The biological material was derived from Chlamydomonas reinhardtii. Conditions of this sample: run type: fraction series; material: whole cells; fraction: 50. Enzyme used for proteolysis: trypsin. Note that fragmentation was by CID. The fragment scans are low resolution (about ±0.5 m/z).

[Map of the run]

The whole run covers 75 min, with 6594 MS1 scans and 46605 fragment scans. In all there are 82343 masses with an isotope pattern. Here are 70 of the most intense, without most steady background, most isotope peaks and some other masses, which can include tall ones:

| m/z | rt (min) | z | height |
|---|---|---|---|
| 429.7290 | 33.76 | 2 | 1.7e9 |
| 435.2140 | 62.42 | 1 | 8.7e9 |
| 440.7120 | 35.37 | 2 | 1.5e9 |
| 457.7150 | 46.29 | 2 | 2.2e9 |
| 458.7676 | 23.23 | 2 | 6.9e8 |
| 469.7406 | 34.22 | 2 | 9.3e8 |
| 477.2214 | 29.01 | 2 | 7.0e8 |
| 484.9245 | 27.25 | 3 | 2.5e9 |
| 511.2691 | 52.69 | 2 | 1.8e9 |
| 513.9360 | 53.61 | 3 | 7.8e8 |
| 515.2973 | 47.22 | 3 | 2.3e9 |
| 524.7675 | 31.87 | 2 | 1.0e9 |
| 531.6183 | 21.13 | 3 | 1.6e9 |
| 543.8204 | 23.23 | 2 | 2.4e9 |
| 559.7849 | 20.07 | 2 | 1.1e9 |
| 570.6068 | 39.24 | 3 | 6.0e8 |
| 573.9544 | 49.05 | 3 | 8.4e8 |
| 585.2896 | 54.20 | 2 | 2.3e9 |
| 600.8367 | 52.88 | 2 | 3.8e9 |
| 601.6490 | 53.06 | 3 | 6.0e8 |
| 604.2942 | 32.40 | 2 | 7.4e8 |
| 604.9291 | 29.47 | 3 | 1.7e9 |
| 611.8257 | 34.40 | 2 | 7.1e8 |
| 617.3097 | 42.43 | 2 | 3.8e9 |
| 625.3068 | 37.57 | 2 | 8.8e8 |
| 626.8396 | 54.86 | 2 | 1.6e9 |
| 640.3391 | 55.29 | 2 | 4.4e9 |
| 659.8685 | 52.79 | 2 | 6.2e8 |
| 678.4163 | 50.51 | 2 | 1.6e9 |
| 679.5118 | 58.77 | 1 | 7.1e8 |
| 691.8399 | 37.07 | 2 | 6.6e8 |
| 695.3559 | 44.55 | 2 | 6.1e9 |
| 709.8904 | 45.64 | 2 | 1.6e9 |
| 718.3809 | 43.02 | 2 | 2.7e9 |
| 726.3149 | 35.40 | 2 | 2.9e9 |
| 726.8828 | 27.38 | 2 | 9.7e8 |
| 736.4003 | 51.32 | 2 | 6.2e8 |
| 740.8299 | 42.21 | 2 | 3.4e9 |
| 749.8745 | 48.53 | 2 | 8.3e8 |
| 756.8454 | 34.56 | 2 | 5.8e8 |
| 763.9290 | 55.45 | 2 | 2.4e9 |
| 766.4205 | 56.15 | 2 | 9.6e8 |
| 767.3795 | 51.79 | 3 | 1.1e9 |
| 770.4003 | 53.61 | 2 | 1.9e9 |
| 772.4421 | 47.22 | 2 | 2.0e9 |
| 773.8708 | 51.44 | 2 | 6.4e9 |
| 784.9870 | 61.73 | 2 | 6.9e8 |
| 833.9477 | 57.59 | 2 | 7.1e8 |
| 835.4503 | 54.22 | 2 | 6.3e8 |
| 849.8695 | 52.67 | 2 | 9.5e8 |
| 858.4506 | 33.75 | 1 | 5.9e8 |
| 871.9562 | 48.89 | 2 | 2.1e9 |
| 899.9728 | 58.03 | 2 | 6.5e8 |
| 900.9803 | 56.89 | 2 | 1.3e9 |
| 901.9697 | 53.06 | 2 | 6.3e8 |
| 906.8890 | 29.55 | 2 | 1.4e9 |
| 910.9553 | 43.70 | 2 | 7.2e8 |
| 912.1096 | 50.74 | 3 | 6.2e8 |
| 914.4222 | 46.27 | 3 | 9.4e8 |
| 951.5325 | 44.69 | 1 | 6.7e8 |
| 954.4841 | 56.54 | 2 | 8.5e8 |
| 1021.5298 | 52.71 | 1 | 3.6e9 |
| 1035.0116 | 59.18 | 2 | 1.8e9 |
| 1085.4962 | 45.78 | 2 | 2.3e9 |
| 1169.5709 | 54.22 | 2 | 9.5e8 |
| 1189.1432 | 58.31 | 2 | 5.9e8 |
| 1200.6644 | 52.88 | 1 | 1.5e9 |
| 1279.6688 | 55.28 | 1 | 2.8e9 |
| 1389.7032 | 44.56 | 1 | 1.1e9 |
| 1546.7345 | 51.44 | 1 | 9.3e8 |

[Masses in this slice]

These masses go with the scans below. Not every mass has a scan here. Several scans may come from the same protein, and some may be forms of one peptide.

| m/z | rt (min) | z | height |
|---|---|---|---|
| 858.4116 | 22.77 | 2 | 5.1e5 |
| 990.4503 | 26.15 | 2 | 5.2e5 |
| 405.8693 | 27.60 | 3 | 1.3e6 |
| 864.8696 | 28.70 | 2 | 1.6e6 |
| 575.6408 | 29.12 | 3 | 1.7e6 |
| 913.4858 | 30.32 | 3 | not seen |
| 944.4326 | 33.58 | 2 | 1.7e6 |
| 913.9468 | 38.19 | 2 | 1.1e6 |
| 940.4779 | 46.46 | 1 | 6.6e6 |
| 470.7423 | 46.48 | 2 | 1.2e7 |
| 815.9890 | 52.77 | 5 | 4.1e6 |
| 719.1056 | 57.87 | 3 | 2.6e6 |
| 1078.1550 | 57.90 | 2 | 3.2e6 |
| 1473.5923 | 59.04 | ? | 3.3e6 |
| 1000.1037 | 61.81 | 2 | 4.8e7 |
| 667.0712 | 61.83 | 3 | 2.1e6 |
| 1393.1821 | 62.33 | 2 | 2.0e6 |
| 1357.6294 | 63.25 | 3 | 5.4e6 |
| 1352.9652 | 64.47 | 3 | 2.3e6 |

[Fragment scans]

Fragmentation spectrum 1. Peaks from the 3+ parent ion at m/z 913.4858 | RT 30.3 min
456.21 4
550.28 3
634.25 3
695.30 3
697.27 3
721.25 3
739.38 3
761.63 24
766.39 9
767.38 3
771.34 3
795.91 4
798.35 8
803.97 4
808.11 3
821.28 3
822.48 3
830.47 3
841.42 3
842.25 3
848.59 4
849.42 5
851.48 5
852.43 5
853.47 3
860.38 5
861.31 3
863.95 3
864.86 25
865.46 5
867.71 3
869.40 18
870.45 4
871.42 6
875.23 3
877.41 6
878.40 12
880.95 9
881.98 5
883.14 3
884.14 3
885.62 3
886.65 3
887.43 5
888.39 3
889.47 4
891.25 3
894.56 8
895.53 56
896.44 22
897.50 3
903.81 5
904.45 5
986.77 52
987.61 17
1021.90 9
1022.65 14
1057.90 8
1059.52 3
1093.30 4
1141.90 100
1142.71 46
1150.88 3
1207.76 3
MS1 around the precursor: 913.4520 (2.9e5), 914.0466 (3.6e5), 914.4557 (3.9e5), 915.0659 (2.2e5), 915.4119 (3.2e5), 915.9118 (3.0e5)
Sequences that fit: {"ITLQPAAAPAQGQPADGAAAGGSAAPPPKR via the M+1 peak": "highly likely"}
Ion assignments: 456.21: b4, 695.30: b7, 761.63: y26^3, 766.39: b8, 767.38: b8 13C, 986.77: y22^2, 1021.90: y23^2, 1057.90: y24^2, 1141.90: y26^2, 1207.76: y14

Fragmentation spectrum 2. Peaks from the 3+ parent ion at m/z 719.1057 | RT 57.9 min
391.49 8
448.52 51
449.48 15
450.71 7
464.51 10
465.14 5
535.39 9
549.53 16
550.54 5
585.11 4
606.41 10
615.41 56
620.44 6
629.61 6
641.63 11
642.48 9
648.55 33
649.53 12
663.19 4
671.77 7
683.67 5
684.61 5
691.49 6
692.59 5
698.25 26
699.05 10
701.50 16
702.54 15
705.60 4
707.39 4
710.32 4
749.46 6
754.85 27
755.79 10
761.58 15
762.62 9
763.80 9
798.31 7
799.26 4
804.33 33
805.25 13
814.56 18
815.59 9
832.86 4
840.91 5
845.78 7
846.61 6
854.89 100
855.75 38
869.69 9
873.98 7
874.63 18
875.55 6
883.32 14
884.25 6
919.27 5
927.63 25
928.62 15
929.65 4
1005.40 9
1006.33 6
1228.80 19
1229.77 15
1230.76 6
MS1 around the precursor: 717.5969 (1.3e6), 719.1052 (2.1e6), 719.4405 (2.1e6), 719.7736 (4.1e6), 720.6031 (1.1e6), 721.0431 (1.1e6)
Sequences that fit: {"RVIFLGQLPSGLLLVTGPFK": "almost certain"}
Ion assignments: 448.52: y4, 449.48: y4 13C, 464.51: b8^2, 549.53: y5, 550.54: y5 13C, 585.11: b11^2, 629.61: b5, 641.63: b12^2, 648.55: y6, 649.53: y6 13C, 698.25: b13^2, 754.85: b14^2, 761.58: y7, 762.62: y7 13C, 804.33: b15^2, 814.56: b7, 815.59: b7 13C, 854.89: b16^2, 874.63: y8, 875.55: y8 13C, 883.32: b17^2, 927.63: b8, 928.62: b8 13C, 1005.40: b19^2, 1228.80: y12, 1229.77: y12 13C

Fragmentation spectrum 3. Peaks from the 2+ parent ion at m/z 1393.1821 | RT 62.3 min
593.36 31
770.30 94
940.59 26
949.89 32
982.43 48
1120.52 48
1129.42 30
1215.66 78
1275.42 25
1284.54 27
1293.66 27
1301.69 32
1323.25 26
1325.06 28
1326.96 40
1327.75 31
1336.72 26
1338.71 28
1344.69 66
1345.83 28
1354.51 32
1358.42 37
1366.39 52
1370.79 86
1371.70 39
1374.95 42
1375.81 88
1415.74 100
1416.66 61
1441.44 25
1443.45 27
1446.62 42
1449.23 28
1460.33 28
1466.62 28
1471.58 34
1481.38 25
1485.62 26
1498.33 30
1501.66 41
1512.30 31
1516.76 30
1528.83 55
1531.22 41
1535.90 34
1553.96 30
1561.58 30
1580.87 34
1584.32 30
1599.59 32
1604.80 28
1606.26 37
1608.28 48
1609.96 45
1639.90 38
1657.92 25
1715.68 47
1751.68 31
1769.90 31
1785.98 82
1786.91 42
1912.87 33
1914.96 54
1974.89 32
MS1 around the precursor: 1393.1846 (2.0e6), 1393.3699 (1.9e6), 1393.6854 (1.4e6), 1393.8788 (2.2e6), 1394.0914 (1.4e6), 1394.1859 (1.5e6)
Sequences that fit: {"(ac)-AANTEQLTEEQIAEFKEAFALFDK": "almost certain"}
Ion assignments: 593.36: y5, 770.30: b7, 940.59: y8, 982.43: b9-H2O, 1129.42: b10, 1215.66: y10, 1336.72: y23^2, 1344.69: y11, 1345.83: y11 13C, 1370.79: b12, 1371.70: b12 13C, 1415.74: y12, 1416.66: y12 13C, 1528.83: y13, 1785.98: y15, 1786.91: y15 13C, 1914.96: y16, 1974.89: b17

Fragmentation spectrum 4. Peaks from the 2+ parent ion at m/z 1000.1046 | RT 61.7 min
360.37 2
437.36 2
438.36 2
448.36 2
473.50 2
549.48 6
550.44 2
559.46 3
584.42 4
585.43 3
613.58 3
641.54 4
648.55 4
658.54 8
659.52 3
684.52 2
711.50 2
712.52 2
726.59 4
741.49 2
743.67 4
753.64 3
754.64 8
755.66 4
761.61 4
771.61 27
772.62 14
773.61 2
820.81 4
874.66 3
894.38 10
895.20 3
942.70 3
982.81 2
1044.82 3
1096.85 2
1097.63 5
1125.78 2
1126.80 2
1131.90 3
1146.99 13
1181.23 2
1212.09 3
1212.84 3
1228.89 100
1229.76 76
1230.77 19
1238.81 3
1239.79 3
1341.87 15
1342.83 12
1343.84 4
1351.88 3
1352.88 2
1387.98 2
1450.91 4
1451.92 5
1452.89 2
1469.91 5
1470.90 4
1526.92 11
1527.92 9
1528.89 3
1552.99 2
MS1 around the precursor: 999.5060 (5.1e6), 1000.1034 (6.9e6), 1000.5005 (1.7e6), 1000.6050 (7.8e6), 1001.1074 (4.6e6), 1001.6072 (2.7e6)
Compared with scan 2, this peptide measures about 156.10 Da lighter. Recurring here: that scan's y4, y5, y6, y7, y8 and y12. Shifted by that mass: scan 2's b5 to 473.50 (b4 here), b7 to 658.54 (b6 here), b8 to 771.61 (b7 here).
Sequences that fit: {"VIFLGQLPSGLLLVTGPFK": "almost certain"}
Ion assignments: 360.37: b3, 448.36: y4, 473.50: b4, 549.48: y5, 550.44: y5 13C, 641.54: b6-NH3, 648.55: y6, 658.54: b6, 659.52: b6 13C, 753.64: b7-H2O, 754.64: b7-NH3, 755.66: b7-NH3 13C, 761.61: y7, 771.61: b7, 772.62: b7 13C, 820.81: y16^2, 874.66: y8, 894.38: y17^2, 1044.82: y10, 1125.78: b11, 1126.80: b11 13C, 1131.90: y11, 1228.89: y12, 1229.76: y12 13C, 1238.81: b12, 1239.79: b12 13C, 1341.87: y13, 1342.83: y13 13C, 1351.88: b13, 1352.88: b13 13C, 1450.91: b14, 1451.92: y14-H2O, 1469.91: y14, 1470.90: y14 13C, 1526.92: y15, 1527.92: y15 13C

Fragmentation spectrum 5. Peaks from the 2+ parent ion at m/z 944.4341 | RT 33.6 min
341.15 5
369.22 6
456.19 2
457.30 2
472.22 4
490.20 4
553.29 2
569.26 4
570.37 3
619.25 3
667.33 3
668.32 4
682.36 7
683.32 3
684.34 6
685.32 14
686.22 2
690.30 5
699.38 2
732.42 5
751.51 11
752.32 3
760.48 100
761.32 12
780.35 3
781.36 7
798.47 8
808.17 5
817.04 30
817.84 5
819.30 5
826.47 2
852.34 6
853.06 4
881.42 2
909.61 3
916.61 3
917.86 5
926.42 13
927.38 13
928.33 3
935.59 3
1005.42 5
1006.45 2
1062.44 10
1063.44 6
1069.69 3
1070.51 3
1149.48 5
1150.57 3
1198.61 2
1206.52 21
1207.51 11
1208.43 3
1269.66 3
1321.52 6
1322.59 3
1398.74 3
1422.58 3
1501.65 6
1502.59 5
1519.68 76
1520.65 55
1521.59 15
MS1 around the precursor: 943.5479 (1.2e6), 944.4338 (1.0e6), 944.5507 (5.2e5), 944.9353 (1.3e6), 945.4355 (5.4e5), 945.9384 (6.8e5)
Sequences that fit: {"LAALPTDGSGGEEAEEEGR": "almost certain"}
Ion assignments: 369.22: b4, 472.22: y4-H2O, 490.20: y4, 619.25: y5, 682.36: b7, 683.32: b7 13C, 690.30: y6, 751.51: y15-H2O^2, 760.48: y15^2, 798.47: a9, 817.04: y16^2, 819.30: y7, 826.47: b9, 852.34: y17^2, 935.59: precursor-H2O^2, 1005.42: y9, 1006.45: y9 13C, 1062.44: y10, 1063.44: y10 13C, 1149.48: y11, 1150.57: y11 13C, 1198.61: b13, 1206.52: y12, 1207.51: y12 13C, 1269.66: b14, 1321.52: y13, 1322.59: y13 13C, 1398.74: b15, 1422.58: y14, 1501.65: y15-H2O, 1519.68: y15, 1520.65: y15 13C

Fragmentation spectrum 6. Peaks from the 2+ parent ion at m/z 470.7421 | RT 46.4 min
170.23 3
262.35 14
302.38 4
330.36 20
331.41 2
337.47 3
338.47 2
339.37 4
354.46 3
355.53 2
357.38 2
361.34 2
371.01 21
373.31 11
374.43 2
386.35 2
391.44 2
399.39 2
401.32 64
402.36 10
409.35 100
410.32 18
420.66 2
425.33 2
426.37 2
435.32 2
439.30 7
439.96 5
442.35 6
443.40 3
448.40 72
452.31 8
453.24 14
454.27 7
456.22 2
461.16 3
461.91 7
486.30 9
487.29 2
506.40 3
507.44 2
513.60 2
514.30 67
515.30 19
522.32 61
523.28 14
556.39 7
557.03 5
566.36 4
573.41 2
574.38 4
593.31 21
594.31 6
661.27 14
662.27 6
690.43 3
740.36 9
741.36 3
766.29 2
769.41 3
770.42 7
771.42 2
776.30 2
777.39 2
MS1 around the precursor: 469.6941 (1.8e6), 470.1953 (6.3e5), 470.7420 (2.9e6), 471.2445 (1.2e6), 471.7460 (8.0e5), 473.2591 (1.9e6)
Sequences that fit: {"EAFALFDK": "almost certain"}
Ion assignments: 262.35: y2, 330.36: b3-H2O, 371.01: y6^2, 401.32: b4-H2O, 402.36: b4-H2O 13C, 409.35: y3, 410.32: y3 13C, 514.30: b5-H2O, 515.30: b5-H2O 13C, 522.32: y4, 523.28: y4 13C, 593.31: y5, 594.31: y5 13C, 661.27: b6-H2O, 662.27: b6-H2O 13C, 740.36: y6, 741.36: y6 13C

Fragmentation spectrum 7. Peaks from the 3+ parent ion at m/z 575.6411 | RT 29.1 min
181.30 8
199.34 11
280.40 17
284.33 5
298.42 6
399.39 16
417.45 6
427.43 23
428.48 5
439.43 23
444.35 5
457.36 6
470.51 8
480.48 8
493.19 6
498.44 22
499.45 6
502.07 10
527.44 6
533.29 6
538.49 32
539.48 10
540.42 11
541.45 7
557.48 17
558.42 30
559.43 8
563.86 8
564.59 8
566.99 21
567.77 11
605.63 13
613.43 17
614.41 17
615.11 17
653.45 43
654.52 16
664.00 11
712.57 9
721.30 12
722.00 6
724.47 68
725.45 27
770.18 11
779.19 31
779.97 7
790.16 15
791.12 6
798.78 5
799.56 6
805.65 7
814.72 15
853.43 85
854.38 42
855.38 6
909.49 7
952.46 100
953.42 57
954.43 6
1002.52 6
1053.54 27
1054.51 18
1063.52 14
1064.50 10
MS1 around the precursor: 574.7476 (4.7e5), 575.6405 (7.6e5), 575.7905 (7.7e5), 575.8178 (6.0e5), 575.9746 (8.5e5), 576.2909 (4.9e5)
Sequences that fit: {"QRANLAAGAYPASAVHK": "less likely", "PADDVPKPLSHNAVHK": "less likely"}
More than one peptide fits the precursor and some of the fragments.
Ion assignments for the leading candidate: 284.33: y2, 427.43: b9^2, 533.29: y16^3, 557.48: b11^2, 721.30: y15^2 or b15^2, 790.16: b16^2 or y16-H2O^2, 853.43: b9, 854.38: b9 13C

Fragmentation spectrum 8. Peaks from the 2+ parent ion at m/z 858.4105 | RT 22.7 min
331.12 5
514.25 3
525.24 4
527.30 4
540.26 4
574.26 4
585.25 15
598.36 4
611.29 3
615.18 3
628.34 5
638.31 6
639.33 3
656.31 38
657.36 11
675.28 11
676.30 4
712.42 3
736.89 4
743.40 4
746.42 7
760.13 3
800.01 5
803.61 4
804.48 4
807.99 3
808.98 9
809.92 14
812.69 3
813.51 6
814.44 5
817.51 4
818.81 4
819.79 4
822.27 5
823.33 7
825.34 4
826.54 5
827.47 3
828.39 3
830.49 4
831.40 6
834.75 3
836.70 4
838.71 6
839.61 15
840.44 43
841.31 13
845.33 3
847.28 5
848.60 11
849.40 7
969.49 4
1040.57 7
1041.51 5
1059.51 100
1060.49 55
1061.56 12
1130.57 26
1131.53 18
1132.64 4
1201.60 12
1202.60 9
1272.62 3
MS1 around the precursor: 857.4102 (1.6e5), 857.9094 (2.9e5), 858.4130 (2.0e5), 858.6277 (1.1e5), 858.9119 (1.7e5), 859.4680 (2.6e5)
Sequences that fit: {"LEEAAAAPSEAPSSDAAK via the M+1 peak": "highly likely"}
Ion assignments: 514.25: b5, 585.25: b6, 628.34: a7, 638.31: b7-H2O, 656.31: b7, 675.28: y7, 676.30: y7 13C, 736.89: y16^2, 746.42: y8, 840.44: b9, 841.31: b9 13C, 969.49: b10, 1040.57: b11, 1059.51: y11, 1060.49: y11 13C, 1130.57: y12, 1131.53: y12 13C, 1201.60: y13, 1202.60: y13 13C, 1272.62: y14

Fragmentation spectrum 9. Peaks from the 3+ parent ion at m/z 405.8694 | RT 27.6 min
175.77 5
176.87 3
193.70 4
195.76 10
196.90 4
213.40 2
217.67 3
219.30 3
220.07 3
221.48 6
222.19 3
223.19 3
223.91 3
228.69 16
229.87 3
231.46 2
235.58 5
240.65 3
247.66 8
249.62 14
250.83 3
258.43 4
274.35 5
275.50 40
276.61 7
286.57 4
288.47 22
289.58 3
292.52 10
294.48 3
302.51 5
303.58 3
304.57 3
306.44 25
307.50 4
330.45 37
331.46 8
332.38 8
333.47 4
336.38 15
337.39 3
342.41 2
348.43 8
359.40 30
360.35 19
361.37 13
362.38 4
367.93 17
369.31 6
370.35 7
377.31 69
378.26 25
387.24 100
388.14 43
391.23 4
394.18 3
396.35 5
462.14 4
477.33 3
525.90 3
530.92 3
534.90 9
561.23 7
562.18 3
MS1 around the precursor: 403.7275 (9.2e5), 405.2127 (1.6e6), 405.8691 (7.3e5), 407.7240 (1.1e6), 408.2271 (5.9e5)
Sequences that fit: {"DGDRPHLMKF": "more likely than not"}
Ion assignments: 367.93: y9^3

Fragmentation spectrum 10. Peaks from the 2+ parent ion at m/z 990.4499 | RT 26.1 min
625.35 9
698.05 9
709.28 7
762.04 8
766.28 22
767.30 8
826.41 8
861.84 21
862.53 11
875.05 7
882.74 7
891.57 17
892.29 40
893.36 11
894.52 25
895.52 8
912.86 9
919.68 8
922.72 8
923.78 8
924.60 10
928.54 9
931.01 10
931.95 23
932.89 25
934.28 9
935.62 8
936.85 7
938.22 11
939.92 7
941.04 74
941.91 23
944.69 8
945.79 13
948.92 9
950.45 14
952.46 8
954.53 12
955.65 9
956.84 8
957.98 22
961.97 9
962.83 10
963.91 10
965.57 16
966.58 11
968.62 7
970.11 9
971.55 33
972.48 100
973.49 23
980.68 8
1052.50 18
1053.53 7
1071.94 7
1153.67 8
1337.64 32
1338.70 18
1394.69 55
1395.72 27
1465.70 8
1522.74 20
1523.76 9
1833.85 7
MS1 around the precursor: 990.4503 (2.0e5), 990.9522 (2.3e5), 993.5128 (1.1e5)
Sequences that fit: {"EQAEGAGPSTSAGAGGSAAEFK": "almost certain"}
Ion assignments: 625.35: b7-H2O, 698.05: y16^2, 709.28: y7, 762.04: y18^2, 766.28: y8, 767.30: y8 13C, 826.41: y19^2, 861.84: y20^2, 894.52: y10, 895.52: y10 13C, 928.54: b10, 965.57: y11, 966.58: y11 13C, 1052.50: y12, 1053.53: y12 13C, 1153.67: y13, 1337.64: y15, 1338.70: y15 13C, 1394.69: y16, 1395.72: y16 13C, 1465.70: y17, 1522.74: y18, 1523.76: y18 13C

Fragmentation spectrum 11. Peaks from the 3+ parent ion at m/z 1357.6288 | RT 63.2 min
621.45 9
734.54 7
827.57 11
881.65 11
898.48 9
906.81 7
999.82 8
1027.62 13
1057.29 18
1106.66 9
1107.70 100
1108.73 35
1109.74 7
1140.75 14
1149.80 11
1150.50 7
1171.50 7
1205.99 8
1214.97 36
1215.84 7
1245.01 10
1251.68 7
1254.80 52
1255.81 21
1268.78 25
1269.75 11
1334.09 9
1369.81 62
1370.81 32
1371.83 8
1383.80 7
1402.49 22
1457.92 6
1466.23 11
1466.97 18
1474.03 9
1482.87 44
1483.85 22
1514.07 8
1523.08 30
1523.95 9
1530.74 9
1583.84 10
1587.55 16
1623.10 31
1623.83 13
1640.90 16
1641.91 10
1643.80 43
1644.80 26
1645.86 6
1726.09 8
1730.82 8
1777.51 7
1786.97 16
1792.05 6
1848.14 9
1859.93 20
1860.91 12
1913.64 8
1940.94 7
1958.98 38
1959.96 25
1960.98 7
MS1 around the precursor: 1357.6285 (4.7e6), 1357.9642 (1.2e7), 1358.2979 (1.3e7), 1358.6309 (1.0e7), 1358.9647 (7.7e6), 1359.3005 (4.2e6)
Sequences that fit: {"SLGQNPTEAELQDM(ox)ISEVDADGNGTIDFPEFLMLMAR": "almost certain"}
Ion assignments: 621.45: y5, 734.54: y6, 827.57: b8, 881.65: y7, 898.48: b9, 906.81: y16^2, 999.82: y18^2, 1027.62: b10, 1057.29: y19^2, 1106.66: y20^2, 1107.70: y9, 1108.73: y9 13C, 1140.75: b11, 1171.50: y21^2, 1214.97: y22^2, 1245.01: b24^2, 1251.68: b12-NH3, 1254.80: y10, 1255.81: y10 13C, 1268.78: b12, 1269.75: b12 13C, 1369.81: y11, 1370.81: y11 13C, 1383.80: b13, 1402.49: y25^2, 1466.23: y26^2, 1474.03: b28-H2O^2, 1482.87: y12, 1483.85: y12 13C, 1514.07: y27-H2O^2, 1523.08: y27^2, 1530.74: b14, 1583.84: y13, 1587.55: y28^2, 1623.10: y29^2, 1623.83: y14-NH3, 1640.90: y14, 1641.91: y14 13C, 1643.80: b15, 1644.80: b15 13C, 1726.09: b32^2, 1730.82: b16, 1777.51: y32-H2O^2, 1848.14: b34^2, 1859.93: b17, 1860.91: b17 13C, 1913.64: b35^2, 1958.98: b18, 1959.96: b18 13C

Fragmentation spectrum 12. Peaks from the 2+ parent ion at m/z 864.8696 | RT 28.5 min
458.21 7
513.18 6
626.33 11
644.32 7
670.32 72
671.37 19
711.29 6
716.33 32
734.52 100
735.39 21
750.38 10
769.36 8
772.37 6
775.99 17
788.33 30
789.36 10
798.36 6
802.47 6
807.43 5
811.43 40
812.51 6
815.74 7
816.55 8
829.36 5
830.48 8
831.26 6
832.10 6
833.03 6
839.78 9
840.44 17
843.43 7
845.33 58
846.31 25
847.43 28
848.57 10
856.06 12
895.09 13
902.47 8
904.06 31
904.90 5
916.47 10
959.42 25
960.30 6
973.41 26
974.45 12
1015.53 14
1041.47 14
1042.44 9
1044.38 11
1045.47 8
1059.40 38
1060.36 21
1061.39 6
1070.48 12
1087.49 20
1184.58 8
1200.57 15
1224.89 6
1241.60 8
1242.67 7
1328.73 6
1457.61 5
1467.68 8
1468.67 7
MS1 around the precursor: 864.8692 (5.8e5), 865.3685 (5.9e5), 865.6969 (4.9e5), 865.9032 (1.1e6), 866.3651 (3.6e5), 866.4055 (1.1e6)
Sequences that fit: {"C(cam)TPEGPC(cam)SAVPDGEPR": "almost certain"}
Ion assignments: 458.21: y4, 670.32: y6, 671.37: y6 13C, 734.52: y14^2, 769.36: y7, 775.99: y15-H2O^2, 802.47: b7, 840.44: y8, 856.06: precursor-H2O^2, 1041.47: b10-H2O, 1042.44: b10-H2O 13C, 1059.40: b10, 1060.36: b10 13C, 1070.48: y10-NH3, 1087.49: y10, 1184.58: y11, 1241.60: y12, 1242.67: y12 13C, 1328.73: b13, 1457.61: b14, 1467.68: y14, 1468.67: y14 13C

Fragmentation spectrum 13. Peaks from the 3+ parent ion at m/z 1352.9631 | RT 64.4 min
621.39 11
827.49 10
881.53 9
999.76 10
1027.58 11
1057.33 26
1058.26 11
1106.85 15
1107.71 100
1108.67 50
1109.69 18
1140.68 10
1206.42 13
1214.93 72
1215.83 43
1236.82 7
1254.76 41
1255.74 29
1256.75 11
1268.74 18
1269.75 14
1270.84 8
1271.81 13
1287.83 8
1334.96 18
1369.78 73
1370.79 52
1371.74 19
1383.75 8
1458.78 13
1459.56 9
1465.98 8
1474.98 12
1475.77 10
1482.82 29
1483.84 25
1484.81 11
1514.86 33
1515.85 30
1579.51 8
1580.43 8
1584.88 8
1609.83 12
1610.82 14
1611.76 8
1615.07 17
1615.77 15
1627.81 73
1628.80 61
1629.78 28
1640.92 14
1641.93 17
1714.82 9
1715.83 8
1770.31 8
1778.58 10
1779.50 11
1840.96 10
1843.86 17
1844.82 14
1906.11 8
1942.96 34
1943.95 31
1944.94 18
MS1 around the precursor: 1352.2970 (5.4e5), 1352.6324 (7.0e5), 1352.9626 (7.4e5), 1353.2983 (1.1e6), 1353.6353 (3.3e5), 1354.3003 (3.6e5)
Sequences that fit: {"SLGQNPTEAELQDMISEVDADGN(deam)GTIDFPEFLMLMAR via the M+1 peak": "highly likely"}
Ion assignments: 621.39: y5, 827.49: b8, 881.53: y7 or b9-NH3, 1027.58: b10, 1107.71: y9, 1108.67: y9 13C, 1140.68: b11, 1214.93: y22^2, 1236.82: y10-H2O, 1254.76: y10, 1255.74: y10 13C, 1268.74: b12, 1269.75: b12 13C, 1271.81: y23^2, 1287.83: b25^2, 1369.78: y11, 1370.79: y11 13C, 1383.75: b13, 1458.78: y26^2, 1482.82: y12, 1483.84: y12 13C, 1514.86: b14 or b29-H2O^2, 1609.83: b15-H2O, 1610.82: b15-NH3, 1611.76: b15-NH3 13C, 1627.81: b15, 1628.80: b15 13C, 1640.92: y14, 1641.93: y14 13C, 1714.82: b16, 1715.83: b16 13C, 1843.86: b17, 1844.82: b17 13C, 1906.11: b35^2, 1942.96: b18, 1943.95: b18 13C

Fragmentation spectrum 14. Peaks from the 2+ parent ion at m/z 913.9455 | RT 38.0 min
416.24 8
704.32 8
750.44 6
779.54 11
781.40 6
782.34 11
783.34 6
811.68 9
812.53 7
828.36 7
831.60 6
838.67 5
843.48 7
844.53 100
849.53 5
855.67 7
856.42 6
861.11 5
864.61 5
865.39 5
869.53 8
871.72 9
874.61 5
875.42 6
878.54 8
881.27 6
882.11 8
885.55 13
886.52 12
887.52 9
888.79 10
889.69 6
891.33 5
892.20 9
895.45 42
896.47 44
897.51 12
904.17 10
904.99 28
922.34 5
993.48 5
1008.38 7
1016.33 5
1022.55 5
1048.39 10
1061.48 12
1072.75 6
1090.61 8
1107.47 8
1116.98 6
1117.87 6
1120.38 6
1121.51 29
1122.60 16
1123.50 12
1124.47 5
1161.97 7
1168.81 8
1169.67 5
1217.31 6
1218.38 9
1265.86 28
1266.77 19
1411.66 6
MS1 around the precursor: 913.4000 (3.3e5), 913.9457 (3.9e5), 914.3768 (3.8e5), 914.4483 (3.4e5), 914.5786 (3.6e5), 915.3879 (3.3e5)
Sequences that fit: no reliable match

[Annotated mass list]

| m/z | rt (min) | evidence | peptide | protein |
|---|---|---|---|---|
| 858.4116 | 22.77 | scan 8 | LEEAAAAPSEAPSSDAAK via the M+1 peak | Tetratricopeptide SHNi-TPR domain-containing protein (A0A2K3DPL8) |
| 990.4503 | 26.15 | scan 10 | EQAEGAGPSTSAGAGGSAAEFK | Tetratricopeptide SHNi-TPR domain-containing protein (A0A2K3DPL8) |
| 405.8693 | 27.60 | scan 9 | DGDRPHLMKF (uncertain) | Uncharacterized protein (A8HP90), if the peptide is right |
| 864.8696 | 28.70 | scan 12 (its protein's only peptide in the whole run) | C(cam)TPEGPC(cam)SAVPDGEPR | Cilia- and flagella-associated protein 44 (A0A2K3DCF8) (rests on one peptide) |
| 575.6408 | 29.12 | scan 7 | QRANLAAGAYPASAVHK (only a guess) | - |
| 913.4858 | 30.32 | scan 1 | ITLQPAAAPAQGQPADGAAAGGSAAPPPKR via the M+1 peak | Tetratricopeptide SHNi-TPR domain-containing protein (A0A2K3DPL8) |
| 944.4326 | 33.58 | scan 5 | LAALPTDGSGGEEAEEEGR | Tetratricopeptide SHNi-TPR domain-containing protein (A0A2K3DPL8) |
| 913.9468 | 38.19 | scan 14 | unlabelled | - |
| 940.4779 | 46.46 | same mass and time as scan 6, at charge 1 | EAFALFDK | Calmodulin (P04352) |
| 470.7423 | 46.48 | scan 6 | EAFALFDK | Calmodulin (P04352) |
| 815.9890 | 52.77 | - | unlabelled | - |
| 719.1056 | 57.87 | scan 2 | RVIFLGQLPSGLLLVTGPFK | Uncharacterized protein (A8HP90) |
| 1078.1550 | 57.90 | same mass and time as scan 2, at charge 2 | RVIFLGQLPSGLLLVTGPFK | Uncharacterized protein (A8HP90) |
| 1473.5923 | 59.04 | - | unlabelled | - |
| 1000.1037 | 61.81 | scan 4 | VIFLGQLPSGLLLVTGPFK | Uncharacterized protein (A8HP90) |
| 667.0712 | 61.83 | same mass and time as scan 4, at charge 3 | VIFLGQLPSGLLLVTGPFK | Uncharacterized protein (A8HP90) |
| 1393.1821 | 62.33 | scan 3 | (ac)-AANTEQLTEEQIAEFKEAFALFDK | Calmodulin (P04352) |
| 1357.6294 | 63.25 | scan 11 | SLGQNPTEAELQDM(ox)ISEVDADGNGTIDFPEFLMLMAR | Calmodulin (P04352) |
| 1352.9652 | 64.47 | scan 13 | SLGQNPTEAELQDMISEVDADGN(deam)GTIDFPEFLMLMAR via the M+1 peak | Calmodulin (P04352) |

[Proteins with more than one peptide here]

- Scans 1, 5, 8 and 10: 4 peptides of Tetratricopeptide SHNi-TPR domain-containing protein (CHLRE_06g280800v5, A0A2K3DPL8). These scans cover residues 94-115, 283-301, 388-417 and 469-486 of its 486 residues.
- Scans 2 and 4: 2 peptides of Uncharacterized protein (CHLRE_01g011000v5, A8HP90). These scans cover residues 98-117 of its 223 residues. Scan 9 may belong here too.
- Scans 3, 6, 11 and 13: 3 peptides of Calmodulin (P04352). These scans cover residues 2-25 and 42-78 of its 163 residues.